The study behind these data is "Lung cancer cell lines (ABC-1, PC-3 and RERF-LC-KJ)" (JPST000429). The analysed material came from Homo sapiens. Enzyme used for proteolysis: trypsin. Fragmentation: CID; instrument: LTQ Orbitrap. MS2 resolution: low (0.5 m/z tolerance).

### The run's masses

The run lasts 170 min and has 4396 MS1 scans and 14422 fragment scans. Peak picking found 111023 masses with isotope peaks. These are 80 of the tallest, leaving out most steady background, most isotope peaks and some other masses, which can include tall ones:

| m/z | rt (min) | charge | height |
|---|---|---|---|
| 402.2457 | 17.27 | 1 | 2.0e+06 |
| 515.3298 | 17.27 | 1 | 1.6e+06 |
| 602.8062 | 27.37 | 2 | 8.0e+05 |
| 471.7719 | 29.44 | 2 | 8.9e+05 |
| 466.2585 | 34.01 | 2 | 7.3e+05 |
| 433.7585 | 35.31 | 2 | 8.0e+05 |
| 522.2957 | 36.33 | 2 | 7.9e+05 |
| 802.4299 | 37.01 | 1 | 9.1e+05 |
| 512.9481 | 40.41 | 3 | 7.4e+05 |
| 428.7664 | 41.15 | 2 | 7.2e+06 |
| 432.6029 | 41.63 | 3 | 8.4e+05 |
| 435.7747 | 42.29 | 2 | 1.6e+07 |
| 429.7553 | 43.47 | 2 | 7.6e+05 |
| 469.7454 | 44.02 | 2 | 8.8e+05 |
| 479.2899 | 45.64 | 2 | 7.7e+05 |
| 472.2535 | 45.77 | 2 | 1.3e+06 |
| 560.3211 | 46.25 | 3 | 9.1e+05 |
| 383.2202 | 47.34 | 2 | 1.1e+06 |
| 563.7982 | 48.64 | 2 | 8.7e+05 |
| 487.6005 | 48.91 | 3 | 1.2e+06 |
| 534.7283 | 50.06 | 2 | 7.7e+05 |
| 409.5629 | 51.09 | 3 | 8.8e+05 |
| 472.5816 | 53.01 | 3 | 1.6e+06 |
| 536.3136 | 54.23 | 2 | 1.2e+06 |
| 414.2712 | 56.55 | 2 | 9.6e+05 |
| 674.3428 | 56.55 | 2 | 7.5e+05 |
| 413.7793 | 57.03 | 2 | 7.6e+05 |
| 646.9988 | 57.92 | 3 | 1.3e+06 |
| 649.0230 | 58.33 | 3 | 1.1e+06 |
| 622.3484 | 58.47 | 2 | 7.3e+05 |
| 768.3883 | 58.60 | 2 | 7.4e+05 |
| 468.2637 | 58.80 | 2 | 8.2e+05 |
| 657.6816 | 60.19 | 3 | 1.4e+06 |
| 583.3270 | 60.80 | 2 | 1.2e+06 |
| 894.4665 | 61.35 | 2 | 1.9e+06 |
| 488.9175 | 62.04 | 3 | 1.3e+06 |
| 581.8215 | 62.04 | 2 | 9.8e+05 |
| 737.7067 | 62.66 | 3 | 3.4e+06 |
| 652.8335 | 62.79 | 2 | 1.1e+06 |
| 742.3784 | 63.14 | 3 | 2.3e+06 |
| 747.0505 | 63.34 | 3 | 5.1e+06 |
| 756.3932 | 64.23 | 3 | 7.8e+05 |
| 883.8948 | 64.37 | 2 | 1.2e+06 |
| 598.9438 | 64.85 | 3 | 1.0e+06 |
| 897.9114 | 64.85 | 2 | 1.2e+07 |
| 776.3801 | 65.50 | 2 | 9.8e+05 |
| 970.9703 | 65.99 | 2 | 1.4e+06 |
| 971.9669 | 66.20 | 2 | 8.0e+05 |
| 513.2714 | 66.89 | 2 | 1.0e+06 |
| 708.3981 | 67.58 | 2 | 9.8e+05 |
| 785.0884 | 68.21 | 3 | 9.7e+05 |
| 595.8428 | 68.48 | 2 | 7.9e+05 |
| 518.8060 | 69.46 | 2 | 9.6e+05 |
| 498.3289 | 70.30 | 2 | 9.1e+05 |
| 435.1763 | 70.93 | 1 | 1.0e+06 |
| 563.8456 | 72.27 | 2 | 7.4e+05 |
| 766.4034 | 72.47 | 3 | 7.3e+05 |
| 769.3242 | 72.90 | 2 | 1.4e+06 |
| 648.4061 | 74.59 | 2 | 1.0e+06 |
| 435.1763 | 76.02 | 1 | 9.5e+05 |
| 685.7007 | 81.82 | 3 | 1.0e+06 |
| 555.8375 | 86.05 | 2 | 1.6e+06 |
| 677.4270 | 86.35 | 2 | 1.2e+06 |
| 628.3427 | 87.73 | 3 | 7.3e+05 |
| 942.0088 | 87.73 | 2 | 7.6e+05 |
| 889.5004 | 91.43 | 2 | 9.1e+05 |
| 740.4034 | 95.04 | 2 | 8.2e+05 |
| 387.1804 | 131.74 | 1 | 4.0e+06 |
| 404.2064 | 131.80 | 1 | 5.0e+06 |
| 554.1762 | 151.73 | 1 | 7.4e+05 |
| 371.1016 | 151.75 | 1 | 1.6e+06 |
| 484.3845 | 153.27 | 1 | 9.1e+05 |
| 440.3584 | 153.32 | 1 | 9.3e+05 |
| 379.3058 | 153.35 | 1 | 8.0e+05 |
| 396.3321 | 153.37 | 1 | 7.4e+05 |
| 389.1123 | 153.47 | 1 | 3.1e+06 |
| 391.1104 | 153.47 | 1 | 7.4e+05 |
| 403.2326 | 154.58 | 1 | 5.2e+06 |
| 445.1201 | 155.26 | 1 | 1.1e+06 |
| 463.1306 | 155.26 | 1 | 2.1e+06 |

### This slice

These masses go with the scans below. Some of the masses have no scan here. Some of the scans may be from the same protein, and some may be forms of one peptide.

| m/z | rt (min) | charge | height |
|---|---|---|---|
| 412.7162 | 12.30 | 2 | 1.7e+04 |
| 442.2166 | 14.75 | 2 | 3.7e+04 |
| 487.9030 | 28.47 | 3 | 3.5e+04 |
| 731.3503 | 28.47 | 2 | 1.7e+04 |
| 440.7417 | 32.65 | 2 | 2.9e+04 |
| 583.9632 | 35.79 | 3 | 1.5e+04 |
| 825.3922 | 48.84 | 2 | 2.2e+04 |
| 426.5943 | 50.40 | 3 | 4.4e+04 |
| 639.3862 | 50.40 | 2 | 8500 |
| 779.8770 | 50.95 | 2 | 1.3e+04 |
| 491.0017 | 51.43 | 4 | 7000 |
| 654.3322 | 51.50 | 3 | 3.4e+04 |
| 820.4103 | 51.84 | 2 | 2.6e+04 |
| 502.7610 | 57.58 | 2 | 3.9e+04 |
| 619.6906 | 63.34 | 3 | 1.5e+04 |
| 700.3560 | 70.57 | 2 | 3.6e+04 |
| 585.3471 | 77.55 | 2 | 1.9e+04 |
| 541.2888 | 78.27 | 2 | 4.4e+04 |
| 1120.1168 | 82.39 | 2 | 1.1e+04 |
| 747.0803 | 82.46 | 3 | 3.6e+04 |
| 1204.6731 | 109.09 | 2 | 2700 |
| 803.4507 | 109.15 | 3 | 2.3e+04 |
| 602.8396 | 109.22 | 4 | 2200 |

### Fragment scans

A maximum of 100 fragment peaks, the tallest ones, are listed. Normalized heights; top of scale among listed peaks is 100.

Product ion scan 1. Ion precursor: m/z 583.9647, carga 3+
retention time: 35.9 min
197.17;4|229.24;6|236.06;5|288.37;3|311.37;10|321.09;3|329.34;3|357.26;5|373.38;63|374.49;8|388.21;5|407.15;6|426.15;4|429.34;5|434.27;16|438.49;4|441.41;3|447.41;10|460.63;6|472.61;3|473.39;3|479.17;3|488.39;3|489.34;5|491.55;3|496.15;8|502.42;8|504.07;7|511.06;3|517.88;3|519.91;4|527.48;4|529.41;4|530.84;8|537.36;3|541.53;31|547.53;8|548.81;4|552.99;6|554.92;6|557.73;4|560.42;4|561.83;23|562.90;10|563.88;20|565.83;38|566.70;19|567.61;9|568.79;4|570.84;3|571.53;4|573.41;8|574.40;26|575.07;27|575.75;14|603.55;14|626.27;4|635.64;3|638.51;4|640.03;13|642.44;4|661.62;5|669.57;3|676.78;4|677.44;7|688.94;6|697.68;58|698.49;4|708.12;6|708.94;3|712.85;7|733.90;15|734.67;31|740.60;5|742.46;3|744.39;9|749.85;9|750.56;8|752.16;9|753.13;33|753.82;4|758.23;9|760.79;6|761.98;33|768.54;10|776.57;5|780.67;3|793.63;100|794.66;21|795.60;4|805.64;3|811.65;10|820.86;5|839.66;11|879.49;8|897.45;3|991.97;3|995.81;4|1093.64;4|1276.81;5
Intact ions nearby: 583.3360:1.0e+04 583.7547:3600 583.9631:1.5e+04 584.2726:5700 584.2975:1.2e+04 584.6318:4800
Putative IDs: none found

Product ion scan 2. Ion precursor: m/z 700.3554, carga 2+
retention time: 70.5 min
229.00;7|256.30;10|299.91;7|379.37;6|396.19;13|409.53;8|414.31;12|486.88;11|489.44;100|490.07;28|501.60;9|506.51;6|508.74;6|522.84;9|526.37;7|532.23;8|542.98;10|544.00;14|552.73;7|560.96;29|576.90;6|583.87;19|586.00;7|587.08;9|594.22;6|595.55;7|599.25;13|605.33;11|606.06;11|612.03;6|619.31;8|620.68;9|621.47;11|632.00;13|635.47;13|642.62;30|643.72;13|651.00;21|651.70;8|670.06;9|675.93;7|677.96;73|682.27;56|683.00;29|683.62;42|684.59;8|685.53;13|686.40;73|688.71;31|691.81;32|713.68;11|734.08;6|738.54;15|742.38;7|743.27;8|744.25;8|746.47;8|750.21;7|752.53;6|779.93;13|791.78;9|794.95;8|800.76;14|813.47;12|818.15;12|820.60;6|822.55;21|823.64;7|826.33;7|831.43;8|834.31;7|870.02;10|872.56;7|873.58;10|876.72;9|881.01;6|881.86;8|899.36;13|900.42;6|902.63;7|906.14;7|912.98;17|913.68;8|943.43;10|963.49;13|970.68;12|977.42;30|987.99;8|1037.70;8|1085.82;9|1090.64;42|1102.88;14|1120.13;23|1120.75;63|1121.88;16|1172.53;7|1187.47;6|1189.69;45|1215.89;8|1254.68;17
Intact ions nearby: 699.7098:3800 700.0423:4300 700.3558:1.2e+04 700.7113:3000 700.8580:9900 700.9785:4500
Putative IDs:
#1 LNSHFSNLSQPR	0.55
Source protein: ATP-dependent RNA helicase DDX25 (DDX25, Q9UHL0), if the peptide is right
Fragment annotation:
  587.08 y10++
  599.25 b5
  686.40 b6
  691.81 precursor-H2O++
  1172.53 y10

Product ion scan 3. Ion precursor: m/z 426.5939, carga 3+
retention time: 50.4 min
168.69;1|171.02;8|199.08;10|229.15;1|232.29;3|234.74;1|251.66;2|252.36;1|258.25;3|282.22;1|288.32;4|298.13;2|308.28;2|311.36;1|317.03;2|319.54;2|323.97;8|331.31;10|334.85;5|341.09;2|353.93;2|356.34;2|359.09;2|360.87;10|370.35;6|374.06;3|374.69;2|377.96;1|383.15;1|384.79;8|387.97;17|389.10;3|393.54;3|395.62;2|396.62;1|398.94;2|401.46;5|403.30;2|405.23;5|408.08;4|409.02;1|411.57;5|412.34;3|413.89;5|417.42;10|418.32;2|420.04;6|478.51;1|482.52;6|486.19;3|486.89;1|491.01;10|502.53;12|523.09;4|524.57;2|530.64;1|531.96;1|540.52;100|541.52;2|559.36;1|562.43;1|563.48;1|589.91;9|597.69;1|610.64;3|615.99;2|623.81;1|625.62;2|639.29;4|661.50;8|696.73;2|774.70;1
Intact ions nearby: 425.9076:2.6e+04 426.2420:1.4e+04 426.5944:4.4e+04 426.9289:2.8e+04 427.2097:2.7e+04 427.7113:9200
Putative IDs:
#1 VVVQLASLHGVR	0.99
Source protein: Pleckstrin homology domain-containing family G member 4B (PLEKHG4B, Q96PX9)
Fragment annotation:
  171.02 a2
  199.08 b2
  298.13 b3
  331.31 y3
  334.85 y6++
  360.87 y10+++
  370.35 y7++
  491.01 y9++
  540.52 y10++
  589.91 y11++

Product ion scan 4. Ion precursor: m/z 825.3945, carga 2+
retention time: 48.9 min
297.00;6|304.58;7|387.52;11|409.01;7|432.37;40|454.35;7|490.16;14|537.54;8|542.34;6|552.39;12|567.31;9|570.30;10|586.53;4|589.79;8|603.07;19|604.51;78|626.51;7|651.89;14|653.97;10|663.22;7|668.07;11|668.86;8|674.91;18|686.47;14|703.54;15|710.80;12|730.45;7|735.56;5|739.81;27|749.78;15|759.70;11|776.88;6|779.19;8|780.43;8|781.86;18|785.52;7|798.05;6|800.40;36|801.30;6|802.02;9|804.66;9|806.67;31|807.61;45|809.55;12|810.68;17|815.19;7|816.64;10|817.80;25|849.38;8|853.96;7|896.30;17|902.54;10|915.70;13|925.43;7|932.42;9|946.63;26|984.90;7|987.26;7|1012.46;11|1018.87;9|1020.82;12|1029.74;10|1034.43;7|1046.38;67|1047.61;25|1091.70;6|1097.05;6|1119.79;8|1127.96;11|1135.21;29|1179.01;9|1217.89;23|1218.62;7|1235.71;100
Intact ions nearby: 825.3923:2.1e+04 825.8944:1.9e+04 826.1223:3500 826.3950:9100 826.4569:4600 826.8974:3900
Putative IDs:
#1 TAEIGMTENVGDSGLR	0.99
Source protein: Pleckstrin homology domain-containing family G member 4B (PLEKHG4B, Q96PX9)
Fragment annotation:
  432.37 y4
  454.35 b5-H2O
  604.51 y6
  674.91 y13++
  686.47 b7-H2O or y7-NH3
  703.54 y7
  816.64 precursor-H2O++
  946.63 y9
  1047.61 y10
  1218.62 b12
  1235.71 y12

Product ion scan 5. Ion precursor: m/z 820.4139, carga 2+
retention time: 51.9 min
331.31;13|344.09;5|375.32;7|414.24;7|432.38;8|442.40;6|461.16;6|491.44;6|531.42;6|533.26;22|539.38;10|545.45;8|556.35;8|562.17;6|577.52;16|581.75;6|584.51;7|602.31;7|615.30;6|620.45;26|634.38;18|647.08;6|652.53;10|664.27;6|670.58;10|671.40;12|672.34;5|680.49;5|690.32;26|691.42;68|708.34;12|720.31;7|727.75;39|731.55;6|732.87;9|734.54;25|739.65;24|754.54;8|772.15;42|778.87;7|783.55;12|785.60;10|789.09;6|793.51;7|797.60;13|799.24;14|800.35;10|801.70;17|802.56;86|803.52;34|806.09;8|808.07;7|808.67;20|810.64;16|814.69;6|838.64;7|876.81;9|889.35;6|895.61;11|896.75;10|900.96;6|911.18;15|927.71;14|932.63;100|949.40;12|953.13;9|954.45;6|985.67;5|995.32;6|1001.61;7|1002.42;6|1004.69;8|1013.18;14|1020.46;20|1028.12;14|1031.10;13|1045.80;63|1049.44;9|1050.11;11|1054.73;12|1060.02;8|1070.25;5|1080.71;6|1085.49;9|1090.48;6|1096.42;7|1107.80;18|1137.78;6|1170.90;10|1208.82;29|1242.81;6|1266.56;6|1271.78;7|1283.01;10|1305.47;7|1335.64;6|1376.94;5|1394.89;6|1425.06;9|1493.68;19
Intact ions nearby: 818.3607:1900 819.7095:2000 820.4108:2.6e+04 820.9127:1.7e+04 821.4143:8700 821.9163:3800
Putative IDs:
#1 SQDTYILQASSAEVK	0.99
Source protein: Pleckstrin homology domain-containing family G member 4B (PLEKHG4B, Q96PX9)
Fragment annotation:
  331.31 b3
  375.32 y3
  414.24 b4-H2O
  432.38 b4
  533.26 y5
  577.52 b5-H2O
  620.45 y6
  680.49 a6
  690.32 b6-H2O
  691.42 y7
  708.34 b6
  793.51 a7
  802.56 y8-NH3
  803.52 y8-NH3 iso1
  932.63 y9
  949.40 b8
  1020.46 b9
  1045.80 y10
  1090.48 b10-NH3
  1107.80 b10
  1208.82 y11
  1394.89 b13
  1425.06 y13
  1493.68 b14

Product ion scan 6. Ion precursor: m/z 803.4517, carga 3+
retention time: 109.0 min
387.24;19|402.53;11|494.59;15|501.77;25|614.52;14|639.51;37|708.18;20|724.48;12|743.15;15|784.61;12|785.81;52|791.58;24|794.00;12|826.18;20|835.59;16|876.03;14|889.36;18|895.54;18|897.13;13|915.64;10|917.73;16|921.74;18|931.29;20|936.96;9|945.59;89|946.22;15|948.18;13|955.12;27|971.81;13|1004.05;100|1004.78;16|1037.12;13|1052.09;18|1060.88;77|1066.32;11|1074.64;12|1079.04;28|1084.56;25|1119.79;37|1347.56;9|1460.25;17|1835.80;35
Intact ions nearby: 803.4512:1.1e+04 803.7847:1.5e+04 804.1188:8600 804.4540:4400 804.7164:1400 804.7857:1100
Putative IDs:
#1 SQLSPLEAPALLWGLLM(+15.99)AVGAVR	0.90
Source protein: Lipase maturation factor 2 (LMF2, Q9BU23)
Fragment annotation:
  501.77 y10++
  708.18 y13++
  895.54 a9
  945.59 y9
  1004.05 b19++

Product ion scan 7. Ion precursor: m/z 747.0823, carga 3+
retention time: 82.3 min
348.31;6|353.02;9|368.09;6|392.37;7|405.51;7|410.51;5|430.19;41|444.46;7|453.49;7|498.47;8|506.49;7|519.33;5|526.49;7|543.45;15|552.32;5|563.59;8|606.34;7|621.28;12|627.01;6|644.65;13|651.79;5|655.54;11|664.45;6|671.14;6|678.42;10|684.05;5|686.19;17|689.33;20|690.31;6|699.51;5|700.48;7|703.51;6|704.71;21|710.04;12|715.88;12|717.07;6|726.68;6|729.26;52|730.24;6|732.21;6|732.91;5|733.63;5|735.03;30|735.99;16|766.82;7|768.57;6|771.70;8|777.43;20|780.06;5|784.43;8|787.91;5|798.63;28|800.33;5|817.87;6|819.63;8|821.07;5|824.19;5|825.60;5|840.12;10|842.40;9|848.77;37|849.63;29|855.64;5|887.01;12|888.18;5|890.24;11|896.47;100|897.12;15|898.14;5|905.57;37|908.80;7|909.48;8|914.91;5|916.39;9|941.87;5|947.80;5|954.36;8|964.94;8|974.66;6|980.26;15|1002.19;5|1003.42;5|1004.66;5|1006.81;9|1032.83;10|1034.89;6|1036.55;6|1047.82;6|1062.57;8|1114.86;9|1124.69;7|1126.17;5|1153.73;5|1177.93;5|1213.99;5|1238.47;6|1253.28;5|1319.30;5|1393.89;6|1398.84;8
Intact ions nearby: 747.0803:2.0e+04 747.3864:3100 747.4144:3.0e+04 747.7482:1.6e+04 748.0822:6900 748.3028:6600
Putative IDs:
#1 QVLDVSQELLQSGVVTLPGTR	0.90
Source protein: Pleckstrin homology domain-containing family G member 4B (PLEKHG4B, Q96PX9)
Fragment annotation:
  430.19 y4
  543.45 y5
  563.59 b10++
  644.65 y6
  735.03 y14++
  798.63 b15++
  840.12 b16-H2O++
  848.77 b16++
  896.47 b17-H2O++
  905.57 b17++
  1006.81 y19++
  1114.86 y11

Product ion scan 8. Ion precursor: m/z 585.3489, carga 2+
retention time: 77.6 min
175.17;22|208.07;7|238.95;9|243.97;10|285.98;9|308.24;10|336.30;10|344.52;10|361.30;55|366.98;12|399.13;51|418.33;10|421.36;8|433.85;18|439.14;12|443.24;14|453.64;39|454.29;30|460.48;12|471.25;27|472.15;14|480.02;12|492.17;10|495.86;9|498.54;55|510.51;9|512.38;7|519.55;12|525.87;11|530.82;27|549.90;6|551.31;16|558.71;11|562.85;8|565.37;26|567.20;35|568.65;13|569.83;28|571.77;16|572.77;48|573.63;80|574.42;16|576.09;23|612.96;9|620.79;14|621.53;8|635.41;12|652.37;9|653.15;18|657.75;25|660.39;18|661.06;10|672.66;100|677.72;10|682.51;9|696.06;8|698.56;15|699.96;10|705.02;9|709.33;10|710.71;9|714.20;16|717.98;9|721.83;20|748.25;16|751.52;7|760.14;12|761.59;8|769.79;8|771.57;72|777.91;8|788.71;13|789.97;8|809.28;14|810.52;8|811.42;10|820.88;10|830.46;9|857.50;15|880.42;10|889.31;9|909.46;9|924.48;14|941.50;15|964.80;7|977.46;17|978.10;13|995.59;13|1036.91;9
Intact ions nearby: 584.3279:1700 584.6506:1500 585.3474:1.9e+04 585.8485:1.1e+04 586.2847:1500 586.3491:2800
Putative IDs:
#1 DLGLVVLVDAR	0.99
Source protein: Pleckstrin homology domain-containing family G member 4B (PLEKHG4B, Q96PX9)
Fragment annotation:
  175.17 y1
  361.30 y3
  399.13 b4
  460.48 y4
  498.54 b5
  573.63 y5
  672.66 y6
  710.71 b7
  771.57 y7
  941.50 y9
  995.59 b10

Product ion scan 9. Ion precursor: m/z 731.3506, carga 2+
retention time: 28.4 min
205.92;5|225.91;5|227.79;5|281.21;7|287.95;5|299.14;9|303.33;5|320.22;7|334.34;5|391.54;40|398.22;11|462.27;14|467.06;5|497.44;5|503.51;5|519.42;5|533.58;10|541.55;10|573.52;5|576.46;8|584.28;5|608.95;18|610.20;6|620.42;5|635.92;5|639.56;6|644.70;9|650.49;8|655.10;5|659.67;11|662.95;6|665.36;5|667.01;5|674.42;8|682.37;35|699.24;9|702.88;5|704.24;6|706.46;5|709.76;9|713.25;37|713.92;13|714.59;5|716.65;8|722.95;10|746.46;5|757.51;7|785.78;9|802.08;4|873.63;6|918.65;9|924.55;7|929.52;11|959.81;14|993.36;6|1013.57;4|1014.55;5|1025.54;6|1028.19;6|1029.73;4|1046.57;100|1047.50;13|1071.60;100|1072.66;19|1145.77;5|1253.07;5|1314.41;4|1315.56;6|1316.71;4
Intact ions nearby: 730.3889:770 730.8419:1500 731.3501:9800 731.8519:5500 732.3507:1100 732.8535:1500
Putative IDs:
#1 GSTAVSSSDHAAPFK	0.99
Source protein: Pleckstrin homology domain-containing family G member 4B (PLEKHG4B, Q96PX9)
Fragment annotation:
  299.14 b4-H2O
  391.54 y3
  398.22 b5-H2O
  462.27 y4
  503.51 b6
  533.58 y5
  608.95 y12++
  650.49 y13-H2O++
  659.67 y13++ or b8-H2O
  785.78 y7
  929.52 b10
  959.81 y9
  1029.73 y10-NH3
  1046.57 y10
  1047.50 y10 iso1
  1071.60 b12
  1072.66 b12 iso1
  1145.77 y11

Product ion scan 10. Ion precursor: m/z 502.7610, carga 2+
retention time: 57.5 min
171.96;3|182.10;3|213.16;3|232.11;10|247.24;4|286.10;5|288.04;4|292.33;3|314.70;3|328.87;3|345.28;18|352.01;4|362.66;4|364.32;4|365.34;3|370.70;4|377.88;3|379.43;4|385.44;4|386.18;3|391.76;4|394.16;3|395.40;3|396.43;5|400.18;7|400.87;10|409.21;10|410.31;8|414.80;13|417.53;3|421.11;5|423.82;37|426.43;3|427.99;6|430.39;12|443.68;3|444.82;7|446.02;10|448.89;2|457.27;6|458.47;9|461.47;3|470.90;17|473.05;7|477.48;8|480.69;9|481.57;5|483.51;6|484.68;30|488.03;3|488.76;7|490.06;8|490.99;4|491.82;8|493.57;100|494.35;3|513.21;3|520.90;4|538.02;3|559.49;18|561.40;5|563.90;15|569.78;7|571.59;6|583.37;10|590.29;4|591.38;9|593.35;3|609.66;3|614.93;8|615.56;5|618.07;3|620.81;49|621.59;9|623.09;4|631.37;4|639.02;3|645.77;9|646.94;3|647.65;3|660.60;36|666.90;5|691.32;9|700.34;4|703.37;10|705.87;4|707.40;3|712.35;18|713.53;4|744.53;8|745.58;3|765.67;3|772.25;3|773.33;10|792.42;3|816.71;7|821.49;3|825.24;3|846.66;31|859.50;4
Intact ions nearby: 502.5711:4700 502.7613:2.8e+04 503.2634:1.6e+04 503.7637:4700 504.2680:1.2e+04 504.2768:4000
Putative IDs:
#1 SAWTDVIGR	0.95
Source protein: Pleckstrin homology domain-containing family G member 4B (PLEKHG4B, Q96PX9)
Fragment annotation:
  232.11 y2
  345.28 b3 or y3
  423.82 y7++
  493.57 precursor-H2O++
  559.49 y5
  561.40 b5
  660.60 y6
  773.33 b7
  846.66 y7

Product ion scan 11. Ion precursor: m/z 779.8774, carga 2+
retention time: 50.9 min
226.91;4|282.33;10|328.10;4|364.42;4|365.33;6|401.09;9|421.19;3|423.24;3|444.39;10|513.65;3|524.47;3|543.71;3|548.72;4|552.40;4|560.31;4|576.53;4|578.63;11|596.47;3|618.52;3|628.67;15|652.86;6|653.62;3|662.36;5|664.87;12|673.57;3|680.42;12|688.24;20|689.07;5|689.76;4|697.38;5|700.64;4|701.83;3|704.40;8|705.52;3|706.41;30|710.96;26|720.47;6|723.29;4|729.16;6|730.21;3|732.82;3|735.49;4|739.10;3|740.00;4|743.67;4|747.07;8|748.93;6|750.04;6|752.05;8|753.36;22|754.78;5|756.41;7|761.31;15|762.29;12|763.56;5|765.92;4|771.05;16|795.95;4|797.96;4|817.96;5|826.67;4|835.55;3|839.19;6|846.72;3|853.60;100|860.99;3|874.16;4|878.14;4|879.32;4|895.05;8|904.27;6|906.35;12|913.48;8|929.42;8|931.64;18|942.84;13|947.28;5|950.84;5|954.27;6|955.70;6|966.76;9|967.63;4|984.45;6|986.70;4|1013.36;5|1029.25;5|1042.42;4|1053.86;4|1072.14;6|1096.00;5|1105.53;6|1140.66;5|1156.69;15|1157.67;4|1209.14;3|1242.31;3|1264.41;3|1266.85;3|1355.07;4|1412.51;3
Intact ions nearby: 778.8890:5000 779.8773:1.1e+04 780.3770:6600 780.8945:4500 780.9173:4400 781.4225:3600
Putative IDs:
#1 TQSFEIPQPDSGPR	0.99
Source protein: Pleckstrin homology domain-containing family G member 4B (PLEKHG4B, Q96PX9)
Fragment annotation:
  576.53 b5-NH3
  628.67 y6
  706.41 b6
  756.41 y7
  771.05 precursor-H2O++
  835.55 y8-H2O
  853.60 y8
  913.48 b8-H2O
  931.64 b8
  966.76 y9
  967.63 y9 iso1

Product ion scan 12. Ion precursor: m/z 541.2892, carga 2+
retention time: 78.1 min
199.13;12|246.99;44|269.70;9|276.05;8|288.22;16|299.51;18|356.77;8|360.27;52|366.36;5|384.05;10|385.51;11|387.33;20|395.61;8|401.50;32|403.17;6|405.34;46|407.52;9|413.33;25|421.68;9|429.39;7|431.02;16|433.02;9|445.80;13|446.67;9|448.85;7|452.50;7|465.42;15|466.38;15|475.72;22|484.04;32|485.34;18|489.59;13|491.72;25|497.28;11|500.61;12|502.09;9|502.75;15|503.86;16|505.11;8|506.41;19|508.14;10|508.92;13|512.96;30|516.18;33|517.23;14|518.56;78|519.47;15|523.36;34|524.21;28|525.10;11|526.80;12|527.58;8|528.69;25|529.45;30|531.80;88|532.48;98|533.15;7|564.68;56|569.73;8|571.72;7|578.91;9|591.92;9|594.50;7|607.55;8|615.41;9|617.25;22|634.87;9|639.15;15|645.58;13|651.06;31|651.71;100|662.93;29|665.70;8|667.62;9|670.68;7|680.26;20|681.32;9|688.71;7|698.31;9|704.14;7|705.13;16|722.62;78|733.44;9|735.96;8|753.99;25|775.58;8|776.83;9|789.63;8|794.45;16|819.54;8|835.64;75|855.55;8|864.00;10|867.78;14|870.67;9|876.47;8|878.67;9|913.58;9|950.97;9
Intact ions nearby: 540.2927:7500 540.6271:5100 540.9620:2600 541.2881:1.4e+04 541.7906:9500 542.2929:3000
Putative IDs:
#1 MDLASYLLR	0.99
Source protein: Pleckstrin homology domain-containing family G member 4B (PLEKHG4B, Q96PX9)
Fragment annotation:
  288.22 y2
  360.27 b3
  401.50 y3
  413.33 b4-H2O
  518.56 b5
  519.47 b5 iso1
  532.48 precursor-H2O++
  564.68 y4
  651.71 y5
  722.62 y6
  794.45 b7
  835.64 y7

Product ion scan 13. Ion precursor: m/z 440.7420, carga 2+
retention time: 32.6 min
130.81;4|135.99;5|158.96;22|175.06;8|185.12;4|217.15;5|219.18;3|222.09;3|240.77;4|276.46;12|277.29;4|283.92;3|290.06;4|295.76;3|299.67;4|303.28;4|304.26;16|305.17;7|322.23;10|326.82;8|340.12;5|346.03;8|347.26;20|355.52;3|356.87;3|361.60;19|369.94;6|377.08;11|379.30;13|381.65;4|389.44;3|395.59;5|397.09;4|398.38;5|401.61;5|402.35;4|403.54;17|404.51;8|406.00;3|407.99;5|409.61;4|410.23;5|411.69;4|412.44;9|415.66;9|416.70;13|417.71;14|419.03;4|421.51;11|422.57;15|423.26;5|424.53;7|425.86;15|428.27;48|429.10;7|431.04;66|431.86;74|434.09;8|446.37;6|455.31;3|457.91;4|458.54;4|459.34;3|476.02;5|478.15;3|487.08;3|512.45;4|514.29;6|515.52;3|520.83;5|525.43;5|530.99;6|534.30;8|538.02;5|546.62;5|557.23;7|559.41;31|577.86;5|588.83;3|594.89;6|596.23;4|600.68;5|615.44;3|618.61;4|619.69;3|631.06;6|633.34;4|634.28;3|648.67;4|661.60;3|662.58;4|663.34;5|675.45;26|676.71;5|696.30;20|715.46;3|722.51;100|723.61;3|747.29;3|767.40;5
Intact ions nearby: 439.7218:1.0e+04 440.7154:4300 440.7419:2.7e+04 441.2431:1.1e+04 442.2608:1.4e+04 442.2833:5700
Putative IDs:
#1 LAHQQQR	0.98
Source protein: Extracellular matrix protein 2 (ECM2, O94769)
Fragment annotation:
  175.06 y1
  185.12 b2
  303.28 y2
  304.26 b3-H2O
  322.23 b3
  431.04 y3
  431.86 precursor-H2O++
  559.41 y4
  696.30 y5
  767.40 y6

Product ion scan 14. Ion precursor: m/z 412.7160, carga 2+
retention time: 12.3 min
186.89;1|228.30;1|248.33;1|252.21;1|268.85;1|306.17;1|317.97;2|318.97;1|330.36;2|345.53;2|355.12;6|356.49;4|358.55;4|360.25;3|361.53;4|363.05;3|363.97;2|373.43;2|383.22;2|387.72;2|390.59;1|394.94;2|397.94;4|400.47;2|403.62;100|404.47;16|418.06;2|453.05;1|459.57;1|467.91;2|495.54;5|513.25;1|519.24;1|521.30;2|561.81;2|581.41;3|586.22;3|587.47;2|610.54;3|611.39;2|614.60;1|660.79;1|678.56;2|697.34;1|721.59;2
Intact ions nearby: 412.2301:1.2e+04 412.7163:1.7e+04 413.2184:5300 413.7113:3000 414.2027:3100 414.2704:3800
Putative IDs:
#1 LTDHNPK	0.95
Source protein: Cullin-7 (CUL7, Q14999) (or a close relative)
Fragment annotation:
  356.49 y6++
  358.55 y3
  403.62 precursor-H2O++
  495.54 y4
  581.41 b5
  610.54 y5

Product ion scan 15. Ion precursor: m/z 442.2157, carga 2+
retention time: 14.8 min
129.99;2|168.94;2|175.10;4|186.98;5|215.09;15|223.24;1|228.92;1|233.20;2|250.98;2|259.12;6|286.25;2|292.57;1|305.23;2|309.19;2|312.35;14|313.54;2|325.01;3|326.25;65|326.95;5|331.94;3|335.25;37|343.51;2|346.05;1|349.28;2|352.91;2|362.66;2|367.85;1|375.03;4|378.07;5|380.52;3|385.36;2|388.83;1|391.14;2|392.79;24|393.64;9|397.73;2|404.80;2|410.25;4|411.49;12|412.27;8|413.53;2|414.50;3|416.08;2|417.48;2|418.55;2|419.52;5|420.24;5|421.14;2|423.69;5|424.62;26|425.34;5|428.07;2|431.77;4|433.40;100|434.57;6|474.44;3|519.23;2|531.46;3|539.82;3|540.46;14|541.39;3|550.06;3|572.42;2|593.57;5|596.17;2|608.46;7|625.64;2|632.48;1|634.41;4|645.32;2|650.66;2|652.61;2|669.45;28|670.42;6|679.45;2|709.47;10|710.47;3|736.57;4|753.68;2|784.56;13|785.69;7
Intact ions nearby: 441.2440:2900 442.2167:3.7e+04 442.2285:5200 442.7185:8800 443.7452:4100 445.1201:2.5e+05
Putative IDs:
#1 VDEEVHR	0.99
Source protein: Pleckstrin homology domain-containing family G member 4B (PLEKHG4B, Q96PX9)
Fragment annotation:
  215.09 b2
  312.35 y2
  326.25 b3-H2O
  335.25 y5++
  392.79 y6++
  411.49 y3
  433.40 precursor-H2O++
  540.46 y4
  541.39 y4 iso1
  669.45 y5
  670.42 y5 iso1
  709.47 b6
  710.47 b6 iso1
  784.56 y6
  785.69 y6 iso1

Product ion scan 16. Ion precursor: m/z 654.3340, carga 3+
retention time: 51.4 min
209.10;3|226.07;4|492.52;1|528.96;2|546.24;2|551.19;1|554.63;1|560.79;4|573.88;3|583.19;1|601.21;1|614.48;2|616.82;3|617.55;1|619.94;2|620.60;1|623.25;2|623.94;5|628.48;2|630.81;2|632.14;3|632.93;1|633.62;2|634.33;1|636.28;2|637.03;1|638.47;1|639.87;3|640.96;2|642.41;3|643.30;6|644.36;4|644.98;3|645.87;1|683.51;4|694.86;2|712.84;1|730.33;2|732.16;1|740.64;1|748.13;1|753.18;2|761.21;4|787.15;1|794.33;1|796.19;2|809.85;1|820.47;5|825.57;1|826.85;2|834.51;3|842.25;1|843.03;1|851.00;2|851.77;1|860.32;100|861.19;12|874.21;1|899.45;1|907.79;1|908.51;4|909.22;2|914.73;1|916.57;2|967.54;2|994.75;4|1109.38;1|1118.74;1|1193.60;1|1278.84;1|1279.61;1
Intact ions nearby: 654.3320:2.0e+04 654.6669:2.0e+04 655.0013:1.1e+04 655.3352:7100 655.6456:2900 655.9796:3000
Putative IDs:
#1 NKPQSDALLSSHGNAFFK	0.99
Source protein: Pleckstrin homology domain-containing family G member 4B (PLEKHG4B, Q96PX9)
Fragment annotation:
  573.88 y16+++
  639.87 b12++
  642.41 a6
  683.51 y6
  761.21 b15++
  820.47 y7
  834.51 b16++
  860.32 y16++
  967.54 b9
  994.75 y9

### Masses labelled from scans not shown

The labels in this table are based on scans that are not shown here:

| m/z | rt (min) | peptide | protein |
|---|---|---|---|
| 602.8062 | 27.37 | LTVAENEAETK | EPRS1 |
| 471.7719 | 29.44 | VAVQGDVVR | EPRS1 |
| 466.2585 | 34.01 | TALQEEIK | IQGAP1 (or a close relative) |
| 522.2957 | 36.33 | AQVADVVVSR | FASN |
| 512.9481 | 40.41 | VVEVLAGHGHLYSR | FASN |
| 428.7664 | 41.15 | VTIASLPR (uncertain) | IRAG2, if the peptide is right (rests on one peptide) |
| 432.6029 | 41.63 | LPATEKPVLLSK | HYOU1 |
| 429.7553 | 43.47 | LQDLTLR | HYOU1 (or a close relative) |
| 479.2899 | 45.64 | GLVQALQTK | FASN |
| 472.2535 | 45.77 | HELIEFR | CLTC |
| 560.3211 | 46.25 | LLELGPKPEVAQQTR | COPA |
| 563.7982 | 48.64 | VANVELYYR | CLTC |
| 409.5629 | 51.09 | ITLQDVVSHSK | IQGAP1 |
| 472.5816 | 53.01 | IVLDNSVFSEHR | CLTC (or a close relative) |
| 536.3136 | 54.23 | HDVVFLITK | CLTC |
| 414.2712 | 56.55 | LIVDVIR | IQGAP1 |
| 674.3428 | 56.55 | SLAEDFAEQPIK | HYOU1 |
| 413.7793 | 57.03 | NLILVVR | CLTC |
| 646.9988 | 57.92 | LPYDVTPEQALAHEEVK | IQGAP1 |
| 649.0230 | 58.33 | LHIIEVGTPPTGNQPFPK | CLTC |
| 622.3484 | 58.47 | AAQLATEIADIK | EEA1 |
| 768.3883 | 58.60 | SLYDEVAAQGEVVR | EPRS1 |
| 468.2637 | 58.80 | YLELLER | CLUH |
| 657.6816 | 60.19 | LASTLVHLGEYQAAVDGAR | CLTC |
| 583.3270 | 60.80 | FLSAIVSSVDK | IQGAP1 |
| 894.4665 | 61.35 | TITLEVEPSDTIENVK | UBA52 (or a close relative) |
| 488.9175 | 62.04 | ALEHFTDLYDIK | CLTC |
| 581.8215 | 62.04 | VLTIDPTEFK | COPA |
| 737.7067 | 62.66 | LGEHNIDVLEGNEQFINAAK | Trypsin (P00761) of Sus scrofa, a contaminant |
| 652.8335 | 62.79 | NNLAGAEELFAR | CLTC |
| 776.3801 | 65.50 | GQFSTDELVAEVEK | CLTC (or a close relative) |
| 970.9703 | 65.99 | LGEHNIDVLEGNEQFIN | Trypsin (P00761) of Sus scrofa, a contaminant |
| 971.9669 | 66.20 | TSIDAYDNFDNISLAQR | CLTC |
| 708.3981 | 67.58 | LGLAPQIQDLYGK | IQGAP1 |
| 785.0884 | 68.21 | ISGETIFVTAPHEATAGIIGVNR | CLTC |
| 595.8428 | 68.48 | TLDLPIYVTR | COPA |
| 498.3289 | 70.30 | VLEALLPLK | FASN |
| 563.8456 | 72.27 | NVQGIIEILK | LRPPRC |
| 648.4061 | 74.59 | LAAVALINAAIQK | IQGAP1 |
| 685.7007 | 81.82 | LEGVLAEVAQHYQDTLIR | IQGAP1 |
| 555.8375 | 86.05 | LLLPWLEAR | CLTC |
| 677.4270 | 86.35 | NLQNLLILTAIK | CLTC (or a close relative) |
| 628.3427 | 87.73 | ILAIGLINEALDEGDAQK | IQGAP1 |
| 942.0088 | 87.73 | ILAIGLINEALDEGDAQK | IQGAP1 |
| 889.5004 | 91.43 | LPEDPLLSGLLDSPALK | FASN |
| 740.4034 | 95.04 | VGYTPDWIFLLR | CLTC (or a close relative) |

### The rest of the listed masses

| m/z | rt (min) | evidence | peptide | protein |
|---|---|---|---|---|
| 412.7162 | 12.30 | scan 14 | LTDHNPK | CUL7 (or a close relative) |
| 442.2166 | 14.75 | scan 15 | VDEEVHR | PLEKHG4B |
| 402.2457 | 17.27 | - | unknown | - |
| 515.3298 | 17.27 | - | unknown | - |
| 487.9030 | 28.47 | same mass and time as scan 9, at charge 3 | GSTAVSSSDHAAPFK | PLEKHG4B |
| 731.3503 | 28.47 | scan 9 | GSTAVSSSDHAAPFK | PLEKHG4B |
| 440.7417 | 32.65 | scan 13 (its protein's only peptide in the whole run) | LAHQQQR | ECM2 (rests on one peptide) |
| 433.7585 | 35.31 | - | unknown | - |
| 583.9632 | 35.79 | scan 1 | unknown | - |
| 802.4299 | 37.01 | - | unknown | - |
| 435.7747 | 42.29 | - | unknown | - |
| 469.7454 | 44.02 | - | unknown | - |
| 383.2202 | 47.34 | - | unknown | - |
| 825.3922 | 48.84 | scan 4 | TAEIGMTENVGDSGLR | PLEKHG4B |
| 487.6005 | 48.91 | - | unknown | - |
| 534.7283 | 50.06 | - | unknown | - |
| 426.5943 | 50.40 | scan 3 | VVVQLASLHGVR | PLEKHG4B |
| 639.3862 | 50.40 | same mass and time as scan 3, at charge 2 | VVVQLASLHGVR | PLEKHG4B |
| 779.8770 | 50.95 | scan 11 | TQSFEIPQPDSGPR | PLEKHG4B |
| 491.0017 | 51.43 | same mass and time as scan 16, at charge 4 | NKPQSDALLSSHGNAFFK | PLEKHG4B |
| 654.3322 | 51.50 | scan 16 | NKPQSDALLSSHGNAFFK | PLEKHG4B |
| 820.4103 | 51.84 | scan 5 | SQDTYILQASSAEVK | PLEKHG4B |
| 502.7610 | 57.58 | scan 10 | SAWTDVIGR | PLEKHG4B |
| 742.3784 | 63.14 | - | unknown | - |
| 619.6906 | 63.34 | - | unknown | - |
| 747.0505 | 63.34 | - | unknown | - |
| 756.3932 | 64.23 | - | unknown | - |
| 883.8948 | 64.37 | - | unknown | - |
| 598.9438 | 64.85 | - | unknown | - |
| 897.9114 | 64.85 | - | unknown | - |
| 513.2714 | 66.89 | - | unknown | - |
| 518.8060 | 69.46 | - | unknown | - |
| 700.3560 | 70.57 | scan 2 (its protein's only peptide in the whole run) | LNSHFSNLSQPR (uncertain) | DDX25, if the peptide is right (rests on one peptide) |
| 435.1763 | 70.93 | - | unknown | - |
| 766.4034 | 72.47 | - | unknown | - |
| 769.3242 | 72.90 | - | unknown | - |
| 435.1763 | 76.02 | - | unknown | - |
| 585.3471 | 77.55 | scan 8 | DLGLVVLVDAR | PLEKHG4B |
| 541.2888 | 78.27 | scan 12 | MDLASYLLR | PLEKHG4B |
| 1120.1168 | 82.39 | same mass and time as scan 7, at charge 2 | QVLDVSQELLQSGVVTLPGTR | PLEKHG4B |
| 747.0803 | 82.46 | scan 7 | QVLDVSQELLQSGVVTLPGTR | PLEKHG4B |
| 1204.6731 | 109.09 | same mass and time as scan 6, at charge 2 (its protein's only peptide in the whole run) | SQLSPLEAPALLWGLLM(+15.99)AVGAVR | LMF2 (rests on one peptide) |
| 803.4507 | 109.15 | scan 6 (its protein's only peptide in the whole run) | SQLSPLEAPALLWGLLM(+15.99)AVGAVR | LMF2 (rests on one peptide) |
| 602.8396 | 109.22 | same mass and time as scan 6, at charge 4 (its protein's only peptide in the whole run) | SQLSPLEAPALLWGLLM(+15.99)AVGAVR | LMF2 (rests on one peptide) |
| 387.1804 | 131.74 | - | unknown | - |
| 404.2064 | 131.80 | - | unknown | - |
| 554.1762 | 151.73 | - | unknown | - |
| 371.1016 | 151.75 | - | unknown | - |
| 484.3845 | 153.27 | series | probably an ethoxylated polymer, one of a series with steps of C2H4O | - |
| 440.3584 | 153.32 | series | probably an ethoxylated polymer, one of a series with steps of C2H4O | - |
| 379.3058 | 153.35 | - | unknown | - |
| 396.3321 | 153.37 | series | probably an ethoxylated polymer, one of a series with steps of C2H4O | - |
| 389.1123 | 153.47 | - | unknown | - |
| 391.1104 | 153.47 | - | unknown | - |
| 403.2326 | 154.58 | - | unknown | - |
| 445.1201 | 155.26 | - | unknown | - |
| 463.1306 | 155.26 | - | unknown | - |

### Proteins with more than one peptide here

- Scans 3, 4, 5, 7, 8, 9, 10, 11, 12, 15 and 16: 11 peptides of Pleckstrin homology domain-containing family G member 4B (PLEKHG4B, Q96PX9). These scans cover residues 102-113, 545-565, 609-619, 796-802, 1083-1096, 1256-1273, 1283-1291, 1408-1423, 1434-1457 and 1527-1541 of its 1627 residues.